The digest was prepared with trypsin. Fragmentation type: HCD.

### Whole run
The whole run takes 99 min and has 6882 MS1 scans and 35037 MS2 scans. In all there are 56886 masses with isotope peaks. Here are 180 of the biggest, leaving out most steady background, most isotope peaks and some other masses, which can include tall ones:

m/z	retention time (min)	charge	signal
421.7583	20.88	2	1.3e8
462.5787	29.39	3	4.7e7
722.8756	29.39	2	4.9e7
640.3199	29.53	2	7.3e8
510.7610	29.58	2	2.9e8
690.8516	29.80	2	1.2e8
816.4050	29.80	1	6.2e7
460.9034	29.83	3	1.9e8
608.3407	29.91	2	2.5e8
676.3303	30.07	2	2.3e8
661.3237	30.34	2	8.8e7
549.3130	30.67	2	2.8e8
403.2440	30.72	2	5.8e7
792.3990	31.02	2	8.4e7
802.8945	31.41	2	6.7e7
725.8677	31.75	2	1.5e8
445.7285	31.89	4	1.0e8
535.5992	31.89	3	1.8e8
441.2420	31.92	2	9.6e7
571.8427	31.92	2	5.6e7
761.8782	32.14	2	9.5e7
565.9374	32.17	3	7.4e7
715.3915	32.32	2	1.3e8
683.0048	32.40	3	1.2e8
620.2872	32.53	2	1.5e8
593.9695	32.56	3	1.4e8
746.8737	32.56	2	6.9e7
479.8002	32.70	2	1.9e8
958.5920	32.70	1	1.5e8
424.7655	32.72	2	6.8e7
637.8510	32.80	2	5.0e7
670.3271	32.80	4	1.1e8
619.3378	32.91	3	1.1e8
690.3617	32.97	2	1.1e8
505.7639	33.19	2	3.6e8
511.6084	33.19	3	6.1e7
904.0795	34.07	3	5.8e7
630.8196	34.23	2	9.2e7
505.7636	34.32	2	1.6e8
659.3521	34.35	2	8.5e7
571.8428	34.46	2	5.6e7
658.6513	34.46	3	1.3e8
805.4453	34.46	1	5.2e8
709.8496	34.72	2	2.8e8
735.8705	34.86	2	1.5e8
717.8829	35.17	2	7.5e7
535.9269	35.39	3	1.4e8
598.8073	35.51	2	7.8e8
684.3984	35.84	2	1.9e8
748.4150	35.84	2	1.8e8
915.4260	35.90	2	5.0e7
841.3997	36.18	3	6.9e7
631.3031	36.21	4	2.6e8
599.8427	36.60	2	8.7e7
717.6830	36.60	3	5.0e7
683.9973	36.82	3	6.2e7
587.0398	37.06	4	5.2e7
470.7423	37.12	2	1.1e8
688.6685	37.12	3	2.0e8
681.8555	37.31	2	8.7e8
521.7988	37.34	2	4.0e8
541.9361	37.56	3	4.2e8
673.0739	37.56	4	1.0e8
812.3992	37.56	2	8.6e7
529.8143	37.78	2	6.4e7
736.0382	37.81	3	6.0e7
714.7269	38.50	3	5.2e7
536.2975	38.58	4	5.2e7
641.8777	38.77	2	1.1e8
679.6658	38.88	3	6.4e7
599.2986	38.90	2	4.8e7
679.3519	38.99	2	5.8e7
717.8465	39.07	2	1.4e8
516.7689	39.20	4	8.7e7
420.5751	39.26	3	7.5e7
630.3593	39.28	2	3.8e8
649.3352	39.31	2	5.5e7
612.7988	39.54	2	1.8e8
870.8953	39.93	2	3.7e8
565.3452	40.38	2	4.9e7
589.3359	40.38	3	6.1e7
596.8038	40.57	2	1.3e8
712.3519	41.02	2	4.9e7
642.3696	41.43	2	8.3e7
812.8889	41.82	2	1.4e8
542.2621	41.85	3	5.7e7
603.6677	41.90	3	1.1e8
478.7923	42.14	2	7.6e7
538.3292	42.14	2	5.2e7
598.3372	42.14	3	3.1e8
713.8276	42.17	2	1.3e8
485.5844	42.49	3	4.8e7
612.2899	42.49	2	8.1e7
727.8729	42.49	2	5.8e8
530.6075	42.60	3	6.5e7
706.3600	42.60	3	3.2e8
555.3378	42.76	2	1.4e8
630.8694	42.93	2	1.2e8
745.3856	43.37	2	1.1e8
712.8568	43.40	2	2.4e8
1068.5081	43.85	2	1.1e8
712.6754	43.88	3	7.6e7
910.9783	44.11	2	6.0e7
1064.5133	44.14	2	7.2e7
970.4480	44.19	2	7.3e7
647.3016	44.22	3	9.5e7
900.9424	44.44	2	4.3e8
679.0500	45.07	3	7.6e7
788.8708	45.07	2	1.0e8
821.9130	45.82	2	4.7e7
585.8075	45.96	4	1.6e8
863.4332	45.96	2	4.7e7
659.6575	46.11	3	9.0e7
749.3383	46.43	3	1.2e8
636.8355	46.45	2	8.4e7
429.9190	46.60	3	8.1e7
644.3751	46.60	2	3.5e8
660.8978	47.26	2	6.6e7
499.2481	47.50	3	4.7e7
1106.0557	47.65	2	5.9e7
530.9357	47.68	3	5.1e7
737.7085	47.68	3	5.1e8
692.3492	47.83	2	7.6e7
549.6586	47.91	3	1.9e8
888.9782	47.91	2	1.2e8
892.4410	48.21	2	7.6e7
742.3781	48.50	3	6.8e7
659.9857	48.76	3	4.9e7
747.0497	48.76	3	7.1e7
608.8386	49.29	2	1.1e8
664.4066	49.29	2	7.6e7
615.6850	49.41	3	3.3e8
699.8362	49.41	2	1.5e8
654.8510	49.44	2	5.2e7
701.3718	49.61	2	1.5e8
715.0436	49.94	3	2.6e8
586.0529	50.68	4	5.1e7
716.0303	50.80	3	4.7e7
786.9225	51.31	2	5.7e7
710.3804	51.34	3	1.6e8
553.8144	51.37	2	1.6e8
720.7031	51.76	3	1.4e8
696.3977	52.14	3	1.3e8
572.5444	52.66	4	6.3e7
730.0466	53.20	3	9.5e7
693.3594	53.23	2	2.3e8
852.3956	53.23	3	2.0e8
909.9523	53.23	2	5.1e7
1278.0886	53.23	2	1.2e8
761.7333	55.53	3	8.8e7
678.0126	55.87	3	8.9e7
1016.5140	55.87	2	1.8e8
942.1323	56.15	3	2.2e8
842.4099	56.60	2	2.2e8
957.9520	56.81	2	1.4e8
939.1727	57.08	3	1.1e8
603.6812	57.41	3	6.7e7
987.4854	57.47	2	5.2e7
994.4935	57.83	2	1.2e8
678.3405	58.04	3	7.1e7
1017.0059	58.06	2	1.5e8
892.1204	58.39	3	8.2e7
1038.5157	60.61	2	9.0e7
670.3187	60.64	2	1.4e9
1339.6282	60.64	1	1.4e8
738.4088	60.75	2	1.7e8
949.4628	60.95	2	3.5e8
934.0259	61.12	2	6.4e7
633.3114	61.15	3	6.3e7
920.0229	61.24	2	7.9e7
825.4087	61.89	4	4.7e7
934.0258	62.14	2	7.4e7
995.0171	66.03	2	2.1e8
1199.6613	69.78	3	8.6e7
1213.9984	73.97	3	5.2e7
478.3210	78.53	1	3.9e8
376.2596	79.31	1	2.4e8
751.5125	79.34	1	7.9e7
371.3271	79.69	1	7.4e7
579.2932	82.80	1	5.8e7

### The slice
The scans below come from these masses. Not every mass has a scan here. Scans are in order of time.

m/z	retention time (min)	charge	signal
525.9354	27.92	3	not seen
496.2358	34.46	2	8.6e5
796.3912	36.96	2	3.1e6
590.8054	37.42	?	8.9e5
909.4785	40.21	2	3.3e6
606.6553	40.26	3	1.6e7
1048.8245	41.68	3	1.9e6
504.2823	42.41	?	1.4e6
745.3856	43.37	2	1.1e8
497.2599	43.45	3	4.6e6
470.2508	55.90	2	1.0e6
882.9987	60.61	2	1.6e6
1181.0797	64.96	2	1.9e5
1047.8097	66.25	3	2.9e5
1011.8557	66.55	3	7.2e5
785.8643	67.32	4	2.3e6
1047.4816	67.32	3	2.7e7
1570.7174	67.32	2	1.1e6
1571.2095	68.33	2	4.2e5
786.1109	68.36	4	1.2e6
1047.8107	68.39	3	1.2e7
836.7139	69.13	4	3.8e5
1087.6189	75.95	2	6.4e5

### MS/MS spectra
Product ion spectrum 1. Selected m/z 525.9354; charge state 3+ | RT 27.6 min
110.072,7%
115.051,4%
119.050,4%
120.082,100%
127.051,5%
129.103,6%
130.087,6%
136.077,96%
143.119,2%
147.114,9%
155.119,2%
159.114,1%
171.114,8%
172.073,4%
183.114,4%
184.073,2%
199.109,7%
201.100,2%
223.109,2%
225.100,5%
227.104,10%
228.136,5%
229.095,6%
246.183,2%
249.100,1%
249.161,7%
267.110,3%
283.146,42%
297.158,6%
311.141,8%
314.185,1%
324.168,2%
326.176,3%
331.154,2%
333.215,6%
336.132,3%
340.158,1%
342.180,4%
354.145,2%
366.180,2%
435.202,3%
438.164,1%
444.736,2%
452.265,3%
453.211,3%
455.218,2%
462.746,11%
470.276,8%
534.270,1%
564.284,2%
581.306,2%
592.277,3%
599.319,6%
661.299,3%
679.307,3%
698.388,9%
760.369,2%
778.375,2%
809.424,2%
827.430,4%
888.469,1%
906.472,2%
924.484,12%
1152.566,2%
First choice: FYLGGNPEVEHSVK (90%)
Assignments: {"110.072": "imm. H", "115.051": "int GG", "120.082": "imm. F", "129.103": "y1-H2O", "130.087": "y1-NH3", "136.077": "imm. Y", "143.119": "int LG-CO", "147.114": "y1", "171.114": "int LG", "172.073": "int GN", "199.109": "int PE-CO", "225.100": "int HS", "227.104": "int PE", "228.136": "int LGG", "229.095": "int GGN", "246.183": "y2", "249.100": "int EH-H2O", "267.110": "int EH", "283.146": "a2", "311.141": "b2", "324.168": "int HSV", "326.176": "int PEV", "333.215": "y3", "336.132": "int EHS-H2O", "342.180": "int LGGN", "354.145": "int EHS", "366.180": "int VEH", "452.265": "y4-H2O", "453.211": "int VEHS", "455.218": "int PEVE", "462.746": "y8^2", "470.276": "y4", "581.306": "y5-H2O", "592.277": "int PEVEH", "599.319": "y5", "679.307": "int PEVEHS", "698.388": "y6", "809.424": "y7-H2O", "827.430": "y7", "906.472": "y8-H2O", "924.484": "y8", "1152.566": "y11"}

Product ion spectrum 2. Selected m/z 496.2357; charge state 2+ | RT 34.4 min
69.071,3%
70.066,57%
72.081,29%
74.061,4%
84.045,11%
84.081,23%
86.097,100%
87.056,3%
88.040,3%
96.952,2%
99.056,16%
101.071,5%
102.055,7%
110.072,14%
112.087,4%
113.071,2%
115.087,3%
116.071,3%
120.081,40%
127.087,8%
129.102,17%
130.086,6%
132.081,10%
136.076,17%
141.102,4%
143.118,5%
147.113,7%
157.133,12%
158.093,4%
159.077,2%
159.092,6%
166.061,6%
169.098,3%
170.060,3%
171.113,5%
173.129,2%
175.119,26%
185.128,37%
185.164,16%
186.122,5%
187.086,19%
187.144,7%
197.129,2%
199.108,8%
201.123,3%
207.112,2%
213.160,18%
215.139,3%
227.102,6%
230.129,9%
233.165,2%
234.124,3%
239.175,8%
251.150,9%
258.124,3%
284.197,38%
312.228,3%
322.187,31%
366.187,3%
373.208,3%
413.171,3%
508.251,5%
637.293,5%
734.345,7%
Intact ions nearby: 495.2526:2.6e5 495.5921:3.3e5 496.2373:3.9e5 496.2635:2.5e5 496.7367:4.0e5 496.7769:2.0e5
First choice: AWPEADFR (70%); alternatively other (30%)
Assignments: {"70.066": "imm. P", "84.045": "imm. E-H2O", "88.040": "imm. D", "102.055": "imm. E", "112.087": "imm. R-NH3", "120.081": "imm. F", "158.093": "y1-NH3", "159.092": "imm. W", "175.119": "y1", "230.129": "a2", "258.124": "b2", "322.187": "y2", "508.251": "y4", "637.293": "y5", "734.345": "y6"}

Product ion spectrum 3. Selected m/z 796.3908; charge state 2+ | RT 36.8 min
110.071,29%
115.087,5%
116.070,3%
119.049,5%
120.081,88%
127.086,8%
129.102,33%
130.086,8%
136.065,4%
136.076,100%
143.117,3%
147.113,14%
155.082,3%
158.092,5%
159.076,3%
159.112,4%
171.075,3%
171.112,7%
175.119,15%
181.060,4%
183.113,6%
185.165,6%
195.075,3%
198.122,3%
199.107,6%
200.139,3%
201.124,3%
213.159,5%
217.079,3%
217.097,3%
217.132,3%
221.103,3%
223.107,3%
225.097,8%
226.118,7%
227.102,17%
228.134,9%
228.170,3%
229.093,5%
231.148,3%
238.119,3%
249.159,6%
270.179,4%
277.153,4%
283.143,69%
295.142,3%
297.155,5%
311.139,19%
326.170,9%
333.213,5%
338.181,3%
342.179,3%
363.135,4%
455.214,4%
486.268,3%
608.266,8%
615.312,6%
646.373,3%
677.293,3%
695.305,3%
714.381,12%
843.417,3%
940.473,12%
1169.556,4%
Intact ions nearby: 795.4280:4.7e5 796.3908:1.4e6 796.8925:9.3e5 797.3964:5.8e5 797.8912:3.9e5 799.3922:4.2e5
Compared with scan 1, this peptide measures about 15.98 Da heavier. Recurring here: scan 1's b2, y1 and y3. Moved by the same mass: that scan's y4 to 486.268, y5 to 615.312, y6 to 714.381, y7 to 843.417, y8 to 940.473.
First choice: FYLGGNPEVEH(ox)SVK (90%)
Assignments: {"110.071": "imm. H", "120.081": "imm. F", "129.102": "y1-H2O", "130.086": "y1-NH3", "136.076": "imm. Y", "143.117": "int LG-CO", "147.113": "y1", "171.112": "int LG", "199.107": "int PE-CO", "227.102": "int PE", "228.134": "int LGG", "228.170": "y2-H2O", "229.093": "int GGN", "249.159": "int YL-CO", "277.153": "int YL", "283.143": "a2", "311.139": "b2", "326.170": "int PEV", "333.213": "y3", "342.179": "int LGGN", "455.214": "int PEVE", "486.268": "y4", "608.266": "int PEVEH(ox)", "615.312": "y5", "714.381": "y6", "843.417": "y7", "940.473": "y8"}

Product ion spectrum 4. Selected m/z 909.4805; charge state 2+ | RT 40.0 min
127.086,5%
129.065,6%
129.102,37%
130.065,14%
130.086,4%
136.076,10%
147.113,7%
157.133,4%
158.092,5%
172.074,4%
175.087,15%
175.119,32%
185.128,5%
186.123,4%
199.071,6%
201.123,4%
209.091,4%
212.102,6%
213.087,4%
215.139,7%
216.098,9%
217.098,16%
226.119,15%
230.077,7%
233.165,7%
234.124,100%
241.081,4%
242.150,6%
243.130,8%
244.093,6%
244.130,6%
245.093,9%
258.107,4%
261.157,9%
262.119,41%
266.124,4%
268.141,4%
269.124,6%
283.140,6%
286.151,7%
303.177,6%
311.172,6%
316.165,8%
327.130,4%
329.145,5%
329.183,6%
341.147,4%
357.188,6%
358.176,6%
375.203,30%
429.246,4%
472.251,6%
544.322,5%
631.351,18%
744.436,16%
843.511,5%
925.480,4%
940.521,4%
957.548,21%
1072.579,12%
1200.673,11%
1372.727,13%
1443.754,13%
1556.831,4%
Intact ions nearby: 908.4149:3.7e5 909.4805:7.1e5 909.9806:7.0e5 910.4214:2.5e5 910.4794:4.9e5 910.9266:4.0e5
First choice: NFLAGDKDNVISQIQR (99%)
Assignments: {"129.065": "int AG", "157.133": "int LA-CO", "158.092": "y1-NH3", "175.119": "y1", "185.128": "int LA", "201.123": "int IS", "216.098": "int SQ", "230.077": "int DN", "234.124": "a2", "242.150": "int QI", "244.093": "int AGD", "244.130": "int DK", "245.093": "b2-NH3", "262.119": "b2", "286.151": "y2-NH3", "303.177": "y2", "311.172": "int ISQ-H2O", "329.145": "int DNV", "329.183": "int ISQ", "357.188": "b3-H2O", "358.176": "b3-NH3", "375.203": "b3", "544.322": "y4", "631.351": "y5", "744.436": "y6", "843.511": "y7", "940.521": "y8-NH3", "957.548": "y8", "1072.579": "y9", "1200.673": "y10", "1372.727": "y12", "1443.754": "y13", "1556.831": "y14"}

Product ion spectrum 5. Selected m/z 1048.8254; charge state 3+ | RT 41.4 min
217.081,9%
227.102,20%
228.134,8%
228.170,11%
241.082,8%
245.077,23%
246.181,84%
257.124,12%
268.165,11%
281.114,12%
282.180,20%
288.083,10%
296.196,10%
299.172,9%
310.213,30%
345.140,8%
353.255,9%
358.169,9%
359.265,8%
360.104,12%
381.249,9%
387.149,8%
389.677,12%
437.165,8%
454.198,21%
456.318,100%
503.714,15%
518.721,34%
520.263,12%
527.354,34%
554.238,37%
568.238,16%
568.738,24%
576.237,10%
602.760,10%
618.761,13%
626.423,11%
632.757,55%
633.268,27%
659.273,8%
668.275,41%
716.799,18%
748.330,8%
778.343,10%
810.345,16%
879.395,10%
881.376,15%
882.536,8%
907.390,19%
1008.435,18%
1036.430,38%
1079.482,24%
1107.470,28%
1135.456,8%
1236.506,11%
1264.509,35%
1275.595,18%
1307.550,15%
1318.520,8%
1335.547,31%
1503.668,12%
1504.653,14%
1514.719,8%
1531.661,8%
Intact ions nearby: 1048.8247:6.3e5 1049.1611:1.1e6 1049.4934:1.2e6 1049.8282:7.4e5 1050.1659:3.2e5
First choice: (ac)-ADPEHREEEEAPVVGDDEDTGAQVAPIVK (99%)
Assignments: {"217.081": "int DT", "227.102": "int PE", "228.134": "int QV", "228.170": "y2-H2O", "245.077": "int DE", "246.181": "y2", "257.124": "int GAQ", "268.165": "int APV", "282.180": "int API", "288.083": "int GDD", "296.196": "int PVV", "299.172": "int AQV", "310.213": "int PIV", "345.140": "int DTGA", "358.169": "int TGAQ", "359.265": "y3", "360.104": "int DDE", "381.249": "int VAPI", "387.149": "int VGDD", "437.165": "b4-H2O", "456.318": "y4", "503.714": "b8^2", "520.263": "int PEHR", "527.354": "y5", "568.238": "b9^2", "626.423": "y6", "632.757": "b10^2", "659.273": "b11-H2O^2", "668.275": "b11^2", "716.799": "b12^2", "748.330": "b6", "778.343": "int PEHREE", "882.536": "y9", "1107.470": "a9", "1135.456": "b9", "1236.506": "a10", "1264.509": "b10", "1307.550": "a11", "1318.520": "b11-NH3", "1335.547": "b11", "1503.668": "a13", "1514.719": "y15", "1531.661": "b13"}

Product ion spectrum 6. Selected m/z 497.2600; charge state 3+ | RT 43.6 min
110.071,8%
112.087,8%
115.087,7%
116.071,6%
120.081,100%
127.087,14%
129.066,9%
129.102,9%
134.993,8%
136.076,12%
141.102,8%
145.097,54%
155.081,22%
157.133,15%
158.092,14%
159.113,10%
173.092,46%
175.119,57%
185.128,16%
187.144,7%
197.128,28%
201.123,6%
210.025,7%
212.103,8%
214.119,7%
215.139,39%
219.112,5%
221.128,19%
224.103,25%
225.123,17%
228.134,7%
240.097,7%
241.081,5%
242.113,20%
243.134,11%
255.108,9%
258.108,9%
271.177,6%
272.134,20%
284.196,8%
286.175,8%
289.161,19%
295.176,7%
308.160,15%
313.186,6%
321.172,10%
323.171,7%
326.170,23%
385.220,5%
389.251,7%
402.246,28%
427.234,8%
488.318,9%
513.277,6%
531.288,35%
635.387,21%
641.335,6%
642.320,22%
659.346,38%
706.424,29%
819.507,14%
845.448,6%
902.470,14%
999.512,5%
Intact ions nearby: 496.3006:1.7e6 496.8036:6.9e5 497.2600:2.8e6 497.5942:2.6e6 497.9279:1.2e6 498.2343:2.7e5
First choice: ELTFPGSVQEINR (99%)
Assignments: {"112.087": "imm. R-NH3", "120.081": "imm. F", "127.087": "int PG-CO", "155.081": "int PG", "158.092": "y1-NH3", "175.119": "y1", "215.139": "a2", "224.103": "int PGS-H2O", "225.123": "b2-H2O", "228.134": "int VQ", "240.097": "int QE-H2O", "242.113": "int PGS", "243.134": "b2", "258.108": "int QE", "272.134": "y2-NH3", "289.161": "y2", "321.172": "y5-H2O^2", "326.170": "b3-H2O", "385.220": "y3-NH3", "402.246": "y3", "513.277": "y4-H2O", "531.288": "y4", "641.335": "y5-H2O", "642.320": "y5-NH3", "659.346": "y5", "845.448": "y7", "902.470": "y8", "999.512": "y9"}
Apparently also in the isolation window: TALAFVTLR (2+), giving b2 173.092, b3 286.175, y3 389.251, y4 488.318, y5 635.387, y6 706.424, y7 819.507

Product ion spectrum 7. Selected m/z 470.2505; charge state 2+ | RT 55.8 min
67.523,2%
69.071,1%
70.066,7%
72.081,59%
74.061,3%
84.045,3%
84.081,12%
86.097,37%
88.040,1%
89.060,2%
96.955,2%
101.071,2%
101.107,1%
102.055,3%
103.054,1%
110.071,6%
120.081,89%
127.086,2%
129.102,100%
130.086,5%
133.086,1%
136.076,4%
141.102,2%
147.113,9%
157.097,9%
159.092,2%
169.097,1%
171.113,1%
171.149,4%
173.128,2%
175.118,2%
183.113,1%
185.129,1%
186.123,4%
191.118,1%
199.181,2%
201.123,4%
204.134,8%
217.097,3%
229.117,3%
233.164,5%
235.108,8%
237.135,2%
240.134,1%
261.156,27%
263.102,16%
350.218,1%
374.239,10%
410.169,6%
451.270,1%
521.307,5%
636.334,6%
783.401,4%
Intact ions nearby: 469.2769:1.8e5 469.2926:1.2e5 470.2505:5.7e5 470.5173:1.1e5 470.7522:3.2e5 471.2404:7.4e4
First choice: GVFDFLGGK (99%)
Assignments: {"72.081": "imm. V", "84.081": "imm. K-NH3", "86.097": "imm. L/I", "88.040": "imm. D", "101.107": "imm. K", "120.081": "imm. F", "129.102": "a2", "130.086": "y1-NH3", "147.113": "y1", "157.097": "b2", "171.113": "int LG", "186.123": "y2-H2O", "204.134": "y2", "235.108": "int FD-CO", "261.156": "y3", "263.102": "int FD", "374.239": "y4", "410.169": "int FDF", "521.307": "y5", "636.334": "y6", "783.401": "y7"}

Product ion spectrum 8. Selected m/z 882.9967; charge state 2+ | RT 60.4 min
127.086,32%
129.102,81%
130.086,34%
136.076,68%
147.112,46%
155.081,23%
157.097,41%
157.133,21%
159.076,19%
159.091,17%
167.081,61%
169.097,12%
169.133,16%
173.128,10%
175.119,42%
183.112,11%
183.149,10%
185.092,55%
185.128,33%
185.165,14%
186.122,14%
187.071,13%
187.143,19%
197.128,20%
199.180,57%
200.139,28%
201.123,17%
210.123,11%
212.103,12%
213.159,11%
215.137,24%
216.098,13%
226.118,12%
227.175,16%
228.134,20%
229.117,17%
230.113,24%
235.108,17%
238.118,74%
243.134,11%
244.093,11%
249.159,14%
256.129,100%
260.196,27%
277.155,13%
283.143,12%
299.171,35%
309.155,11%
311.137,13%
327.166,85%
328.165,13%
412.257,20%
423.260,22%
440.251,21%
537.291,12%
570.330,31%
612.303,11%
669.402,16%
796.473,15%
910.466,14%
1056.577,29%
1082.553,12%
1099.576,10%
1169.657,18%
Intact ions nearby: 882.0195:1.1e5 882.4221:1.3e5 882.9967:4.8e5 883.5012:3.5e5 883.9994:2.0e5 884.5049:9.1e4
First choice: LIPSAALGDSK(carb)VFYLK (25%); alternatively (carb)-LIPSAALGDSKVFYLK (10%); alternatively other (65%)
Localization is not certain.
Assignments (first sequence): {"129.102": "y1-H2O", "130.086": "y1-NH3", "136.076": "imm. Y", "147.112": "y1", "199.180": "a2", "212.103": "int SAA-H2O", "227.175": "b2", "230.113": "int SAA", "238.118": "int PSA-H2O", "256.129": "int PSA", "260.196": "y2", "327.166": "int PSAA", "423.260": "y3", "440.251": "int PSAAL", "570.330": "y4", "669.402": "y5", "1082.553": "y9-NH3", "1099.576": "y9"}

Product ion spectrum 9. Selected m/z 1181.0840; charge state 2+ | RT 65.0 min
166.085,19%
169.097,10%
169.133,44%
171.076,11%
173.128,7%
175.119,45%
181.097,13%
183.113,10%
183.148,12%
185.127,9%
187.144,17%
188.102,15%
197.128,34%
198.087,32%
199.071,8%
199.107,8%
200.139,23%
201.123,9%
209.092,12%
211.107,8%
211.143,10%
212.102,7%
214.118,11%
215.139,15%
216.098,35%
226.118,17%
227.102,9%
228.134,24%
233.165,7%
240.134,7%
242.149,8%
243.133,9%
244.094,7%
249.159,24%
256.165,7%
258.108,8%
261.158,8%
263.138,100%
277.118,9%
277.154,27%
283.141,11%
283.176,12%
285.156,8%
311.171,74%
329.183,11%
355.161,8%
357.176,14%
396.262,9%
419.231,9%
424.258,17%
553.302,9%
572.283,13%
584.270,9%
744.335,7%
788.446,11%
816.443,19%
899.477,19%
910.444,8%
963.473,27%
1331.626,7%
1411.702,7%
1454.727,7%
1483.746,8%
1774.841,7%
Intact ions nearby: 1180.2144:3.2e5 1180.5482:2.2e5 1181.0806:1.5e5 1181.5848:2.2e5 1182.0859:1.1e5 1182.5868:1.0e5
First choice: LYIAAFHM(ox)PPSSGSAPVNLEPF (85%); alternatively other (15%)
Assignments: {"166.085": "y1", "198.087": "int GSA-H2O", "216.098": "int GSA", "249.159": "a2", "256.165": "int IAA", "263.138": "y2", "277.154": "b2", "311.171": "int PVN", "357.176": "int NLE", "419.231": "int YIAA", "788.446": "a7", "816.443": "b7", "899.477": "b8-CH4SO", "963.473": "b8", "1411.702": "b14-CH4SO"}

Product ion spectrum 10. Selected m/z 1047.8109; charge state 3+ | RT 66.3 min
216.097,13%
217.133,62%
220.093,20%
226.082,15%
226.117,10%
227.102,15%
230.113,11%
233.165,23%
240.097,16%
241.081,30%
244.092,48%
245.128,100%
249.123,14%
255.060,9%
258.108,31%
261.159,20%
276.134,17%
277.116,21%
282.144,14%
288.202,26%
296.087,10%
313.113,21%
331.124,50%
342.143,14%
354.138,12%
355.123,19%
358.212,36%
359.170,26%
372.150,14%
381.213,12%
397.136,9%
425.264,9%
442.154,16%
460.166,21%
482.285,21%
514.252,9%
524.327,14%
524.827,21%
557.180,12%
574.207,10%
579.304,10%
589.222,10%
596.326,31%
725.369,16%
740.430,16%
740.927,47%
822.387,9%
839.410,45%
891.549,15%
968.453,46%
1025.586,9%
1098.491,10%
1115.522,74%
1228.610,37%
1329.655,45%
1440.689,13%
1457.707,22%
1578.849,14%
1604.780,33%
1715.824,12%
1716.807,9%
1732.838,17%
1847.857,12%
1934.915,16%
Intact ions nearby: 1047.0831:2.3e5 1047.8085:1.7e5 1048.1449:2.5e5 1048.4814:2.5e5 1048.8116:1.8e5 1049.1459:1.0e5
First choice: SDQENPFIFESN(deam)QFQTLFENENGHIR (85%); alternatively SDQENPFIFESNQ(deam)FQTLFENENGHIR (10%)
Localization is not certain.
Assignments (first sequence): {"216.097": "int DQ-CO", "217.133": "int PF-CO", "230.113": "int QT", "233.165": "int FI-CO", "240.097": "int QE-H2O", "244.092": "int DQ", "245.128": "int PF", "249.123": "int FE-CO", "258.108": "int QE", "261.159": "int FI", "276.134": "int QF", "277.116": "int FE", "288.202": "y2", "313.113": "b3-H2O", "331.124": "b3", "354.138": "int QEN-H2O", "358.212": "int PFI", "359.170": "int NPF", "372.150": "int QEN", "425.264": "y3", "442.154": "b4-H2O", "460.166": "b4", "482.285": "y4", "557.180": "b5-NH3", "574.207": "b5", "579.304": "y5-NH3", "596.326": "y5", "725.369": "y6", "822.387": "y7-NH3", "839.410": "y7", "968.453": "y8", "1098.491": "y9-NH3", "1115.522": "y9", "1228.610": "y10", "1329.655": "y11", "1440.689": "y12-NH3", "1457.707": "y12", "1604.780": "y13", "1715.824": "y14-NH3", "1732.838": "y14", "1847.857": "y15", "1934.915": "y16"}

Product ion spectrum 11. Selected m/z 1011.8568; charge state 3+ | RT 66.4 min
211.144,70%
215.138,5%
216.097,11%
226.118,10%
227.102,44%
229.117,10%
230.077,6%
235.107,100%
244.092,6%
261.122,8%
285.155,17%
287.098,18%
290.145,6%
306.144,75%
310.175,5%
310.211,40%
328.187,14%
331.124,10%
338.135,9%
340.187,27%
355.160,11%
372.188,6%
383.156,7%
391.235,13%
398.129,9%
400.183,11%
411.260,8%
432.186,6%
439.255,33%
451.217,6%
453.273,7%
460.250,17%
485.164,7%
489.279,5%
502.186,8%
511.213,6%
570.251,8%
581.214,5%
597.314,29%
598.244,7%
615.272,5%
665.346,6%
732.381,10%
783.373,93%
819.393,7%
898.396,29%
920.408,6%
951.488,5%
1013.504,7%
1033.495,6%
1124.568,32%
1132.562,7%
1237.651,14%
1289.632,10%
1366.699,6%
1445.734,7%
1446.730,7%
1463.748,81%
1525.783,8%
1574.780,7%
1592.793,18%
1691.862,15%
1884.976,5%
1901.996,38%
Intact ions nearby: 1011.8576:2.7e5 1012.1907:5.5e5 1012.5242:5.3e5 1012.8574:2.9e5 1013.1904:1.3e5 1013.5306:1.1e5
First choice: YAAISQDNGLVPIVEPEILLDGEHGIDR (99%)
Assignments: {"211.144": "int PI", "216.097": "int SQ", "227.102": "int EP", "229.117": "int VE", "230.077": "int DN", "235.107": "b2", "244.092": "int QD", "285.155": "int NGL", "287.098": "int DNG", "290.145": "y2", "306.144": "b3", "310.211": "int LVP", "331.124": "int SQD", "340.187": "int PEI", "400.183": "int DNGL", "439.255": "int PIVE", "453.273": "int PEIL", "460.250": "y4", "597.314": "y5", "665.346": "int PIVEPE", "732.381": "y13^2", "783.373": "y7", "898.396": "y8", "920.408": "b9", "1033.495": "b10", "1124.568": "y10", "1132.562": "b11", "1237.651": "y11", "1366.699": "y12", "1445.734": "y13-H2O", "1446.730": "y13-NH3", "1463.748": "y13", "1574.780": "y14-H2O", "1592.793": "y14", "1691.862": "y15", "1884.976": "y17-NH3", "1901.996": "y17"}

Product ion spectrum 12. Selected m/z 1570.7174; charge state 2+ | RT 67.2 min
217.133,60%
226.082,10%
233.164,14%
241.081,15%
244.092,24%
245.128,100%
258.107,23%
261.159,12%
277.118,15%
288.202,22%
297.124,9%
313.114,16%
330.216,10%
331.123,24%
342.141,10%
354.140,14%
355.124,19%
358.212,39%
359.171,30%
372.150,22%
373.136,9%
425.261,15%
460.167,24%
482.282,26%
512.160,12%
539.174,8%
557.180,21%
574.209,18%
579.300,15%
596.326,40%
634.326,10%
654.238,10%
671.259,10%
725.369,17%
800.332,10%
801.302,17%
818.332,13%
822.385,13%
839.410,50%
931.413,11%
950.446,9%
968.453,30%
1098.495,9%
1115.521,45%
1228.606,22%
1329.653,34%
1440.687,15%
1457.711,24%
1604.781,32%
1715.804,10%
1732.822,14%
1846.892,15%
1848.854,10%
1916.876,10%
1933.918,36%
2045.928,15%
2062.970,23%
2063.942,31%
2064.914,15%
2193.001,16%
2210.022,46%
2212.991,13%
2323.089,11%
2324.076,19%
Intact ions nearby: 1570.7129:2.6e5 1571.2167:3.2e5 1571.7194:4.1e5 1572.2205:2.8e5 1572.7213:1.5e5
Against scan 10, the neutral mass is about 0.99 Da lighter. Shared peaks include that scan's y6, y7, y8, y9, y10, y11, y12 and y13. Shifted by that mass: scan 10's y15 to 1846.892, y16 to 1933.918.
First choice: SDQENPFIFESNQFQTLFENENGHIR (99%)
Assignments: {"217.133": "int PF-CO", "233.164": "int FI-CO", "244.092": "int DQ", "245.128": "int PF", "258.107": "int QE", "261.159": "int FI", "277.118": "int FE", "288.202": "y2", "313.114": "b3-H2O", "331.123": "b3", "354.140": "int QEN-H2O", "355.124": "int DQE-H2O", "358.212": "int PFI", "359.171": "int NPF", "372.150": "int QEN", "373.136": "int DQE", "425.261": "y3", "460.167": "b4", "482.282": "y4", "557.180": "b5-NH3", "574.209": "b5", "579.300": "y5-NH3", "596.326": "y5", "634.326": "int PFIFE", "654.238": "b6-NH3", "671.259": "b6", "725.369": "y6", "801.302": "b7-NH3", "818.332": "b7", "822.385": "y7-NH3", "839.410": "y7", "931.413": "b8", "950.446": "y8-H2O", "968.453": "y8", "1098.495": "y9-NH3", "1115.521": "y9", "1228.606": "y10", "1329.653": "y11", "1440.687": "y12-NH3", "1457.711": "y12", "1604.781": "y13", "1715.804": "y14-NH3", "1846.892": "y15", "1916.876": "y16-NH3", "1933.918": "y16", "2045.928": "y17-NH3", "2062.970": "y17", "2193.001": "y18-NH3", "2210.022": "y18", "2323.089": "y19", "2324.076": "y19 13C"}

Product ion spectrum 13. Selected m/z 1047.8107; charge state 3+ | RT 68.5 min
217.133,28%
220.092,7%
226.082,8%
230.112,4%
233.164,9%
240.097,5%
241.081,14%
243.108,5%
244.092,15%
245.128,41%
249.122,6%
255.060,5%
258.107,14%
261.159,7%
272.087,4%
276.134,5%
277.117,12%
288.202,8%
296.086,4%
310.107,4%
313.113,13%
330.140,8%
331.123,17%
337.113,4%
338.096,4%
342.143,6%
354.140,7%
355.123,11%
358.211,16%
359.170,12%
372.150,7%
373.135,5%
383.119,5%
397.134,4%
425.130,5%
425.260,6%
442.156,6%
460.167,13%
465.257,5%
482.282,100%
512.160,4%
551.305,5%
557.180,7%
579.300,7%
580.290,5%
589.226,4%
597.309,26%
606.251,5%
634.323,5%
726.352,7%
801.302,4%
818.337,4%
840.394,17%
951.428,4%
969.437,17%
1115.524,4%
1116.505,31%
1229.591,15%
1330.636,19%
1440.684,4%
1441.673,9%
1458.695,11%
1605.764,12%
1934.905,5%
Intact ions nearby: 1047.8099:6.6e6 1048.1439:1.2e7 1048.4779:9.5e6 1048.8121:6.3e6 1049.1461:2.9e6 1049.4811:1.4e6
The same precursor as scan 10, but 2 min later. A modification may sit on another residue here, which would move the fragments between the two sites. Shared peaks include scan 10's b3, b4, y2, y3, y4 and y16.
First choice: SDQENPFIFESNQFQTLFENEN(deam)GHIR (99%)
Assignments: {"217.133": "int PF-CO", "230.112": "int QT", "233.164": "int FI-CO", "240.097": "int QE-H2O", "243.108": "int NQ", "244.092": "int DQ", "245.128": "int PF", "249.122": "int FE-CO", "258.107": "int QE", "261.159": "int FI", "276.134": "int QF", "277.117": "int FE", "288.202": "y2", "313.113": "b3-H2O", "330.140": "int SNQ", "331.123": "b3", "354.140": "int QEN-H2O", "355.123": "int DQE-H2O", "358.211": "int PFI", "359.170": "int NPF", "372.150": "int QEN", "373.135": "int DQE", "425.260": "y3", "442.156": "b4-H2O", "460.167": "b4", "465.257": "y4-NH3", "482.282": "y4", "557.180": "b5-NH3", "597.309": "y5", "634.323": "int PFIFE", "726.352": "y6", "801.302": "b7-NH3", "818.337": "b7", "840.394": "y7", "951.428": "y8-H2O", "969.437": "y8", "1116.505": "y9", "1229.591": "y10", "1330.636": "y11", "1440.684": "y12-H2O", "1441.673": "y12-NH3", "1458.695": "y12", "1605.764": "y13", "1934.905": "y16"}

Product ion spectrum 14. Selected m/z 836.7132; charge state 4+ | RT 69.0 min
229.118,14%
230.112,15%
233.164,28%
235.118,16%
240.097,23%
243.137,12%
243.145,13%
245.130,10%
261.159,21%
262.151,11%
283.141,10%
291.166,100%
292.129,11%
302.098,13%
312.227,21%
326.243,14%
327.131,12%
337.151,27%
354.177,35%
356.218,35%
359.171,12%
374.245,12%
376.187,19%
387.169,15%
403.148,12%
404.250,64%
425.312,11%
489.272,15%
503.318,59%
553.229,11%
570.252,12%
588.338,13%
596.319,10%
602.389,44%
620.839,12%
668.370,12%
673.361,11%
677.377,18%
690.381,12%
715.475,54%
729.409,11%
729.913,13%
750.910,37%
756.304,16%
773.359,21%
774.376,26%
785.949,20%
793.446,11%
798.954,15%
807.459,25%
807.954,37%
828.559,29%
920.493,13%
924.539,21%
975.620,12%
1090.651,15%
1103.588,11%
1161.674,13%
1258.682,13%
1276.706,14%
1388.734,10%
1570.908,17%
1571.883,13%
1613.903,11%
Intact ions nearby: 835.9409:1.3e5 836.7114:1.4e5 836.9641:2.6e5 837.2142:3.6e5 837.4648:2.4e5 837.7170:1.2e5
First choice: LLEYK(carb)SKPHTIFLPQQTDADFILVVLSGK (85%); alternatively other (15%)
Assignments: {"230.112": "int QT", "233.164": "int IF-CO", "235.118": "int PH", "261.159": "int IF", "291.166": "y3", "302.098": "int DAD", "312.227": "int LVV", "326.243": "int ILV", "354.177": "int PQQ", "356.218": "b3", "374.245": "int IFL", "376.187": "int DFI", "403.148": "int TDAD", "404.250": "y4", "425.312": "int ILVV", "489.272": "int DFIL", "503.318": "y5", "570.252": "int PQQTD", "596.319": "int PHTIF", "602.389": "y6", "620.839": "b10^2", "668.370": "b11-H2O^2", "673.361": "b5-NH3", "677.377": "b11^2", "690.381": "b5", "715.475": "y7", "750.910": "b12^2", "798.954": "b13-NH3^2", "807.459": "b13^2", "807.954": "b13^2 13C", "828.559": "y8", "975.620": "y9", "1090.651": "y10", "1161.674": "y11", "1258.682": "y12-H2O", "1276.706": "y12", "1613.903": "b13"}

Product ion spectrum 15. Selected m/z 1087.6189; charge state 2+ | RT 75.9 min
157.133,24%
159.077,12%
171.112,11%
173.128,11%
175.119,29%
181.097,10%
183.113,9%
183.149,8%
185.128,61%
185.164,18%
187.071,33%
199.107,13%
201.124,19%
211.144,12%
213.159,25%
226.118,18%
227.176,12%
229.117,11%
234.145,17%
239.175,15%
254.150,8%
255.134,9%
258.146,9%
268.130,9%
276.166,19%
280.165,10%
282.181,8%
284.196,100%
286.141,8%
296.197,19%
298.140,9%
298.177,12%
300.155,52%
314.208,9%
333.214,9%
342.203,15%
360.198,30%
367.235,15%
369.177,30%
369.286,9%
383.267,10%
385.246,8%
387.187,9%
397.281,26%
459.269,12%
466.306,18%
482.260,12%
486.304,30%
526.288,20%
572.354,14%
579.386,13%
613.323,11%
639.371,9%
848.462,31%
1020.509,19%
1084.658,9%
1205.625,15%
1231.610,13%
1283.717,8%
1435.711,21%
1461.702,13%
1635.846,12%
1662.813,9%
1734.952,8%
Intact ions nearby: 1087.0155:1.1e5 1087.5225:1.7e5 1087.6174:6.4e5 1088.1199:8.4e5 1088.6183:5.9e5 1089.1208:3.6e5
First choice: DALLSLGYAVSPTVLDLLVSK (85%); alternatively other (15%)
Assignments: {"159.077": "a2", "187.071": "b2", "234.145": "y2", "300.155": "b3", "333.214": "y3", "482.260": "b5-H2O", "1084.658": "y10"}

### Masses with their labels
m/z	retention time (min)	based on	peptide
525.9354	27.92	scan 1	FYLGGNPEVEHSVK
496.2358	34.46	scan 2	AWPEADFR (uncertain)
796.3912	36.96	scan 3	FYLGGNPEVEH(ox)SVK
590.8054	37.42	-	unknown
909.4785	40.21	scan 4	NFLAGDKDNVISQIQR
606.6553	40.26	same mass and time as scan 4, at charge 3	NFLAGDKDNVISQIQR
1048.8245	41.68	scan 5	(ac)-ADPEHREEEEAPVVGDDEDTGAQVAPIVK
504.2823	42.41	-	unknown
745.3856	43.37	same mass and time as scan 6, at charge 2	ELTFPGSVQEINR
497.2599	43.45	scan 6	ELTFPGSVQEINR
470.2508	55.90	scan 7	GVFDFLGGK
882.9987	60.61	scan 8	LIPSAALGDSK(carb)VFYLK (only a guess)
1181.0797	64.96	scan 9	LYIAAFHM(ox)PPSSGSAPVNLEPF
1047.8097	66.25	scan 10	SDQENPFIFESN(deam)QFQTLFENENGHIR (site uncertain)
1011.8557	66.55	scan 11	YAAISQDNGLVPIVEPEILLDGEHGIDR
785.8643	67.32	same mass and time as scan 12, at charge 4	SDQENPFIFESNQFQTLFENENGHIR
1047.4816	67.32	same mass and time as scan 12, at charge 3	SDQENPFIFESNQFQTLFENENGHIR
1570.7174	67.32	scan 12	SDQENPFIFESNQFQTLFENENGHIR
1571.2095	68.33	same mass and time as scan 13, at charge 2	SDQENPFIFESNQFQTLFENEN(deam)GHIR
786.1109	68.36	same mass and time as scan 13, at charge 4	SDQENPFIFESNQFQTLFENEN(deam)GHIR
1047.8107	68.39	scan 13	SDQENPFIFESNQFQTLFENEN(deam)GHIR
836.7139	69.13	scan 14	LLEYK(carb)SKPHTIFLPQQTDADFILVVLSGK
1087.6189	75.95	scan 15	DALLSLGYAVSPTVLDLLVSK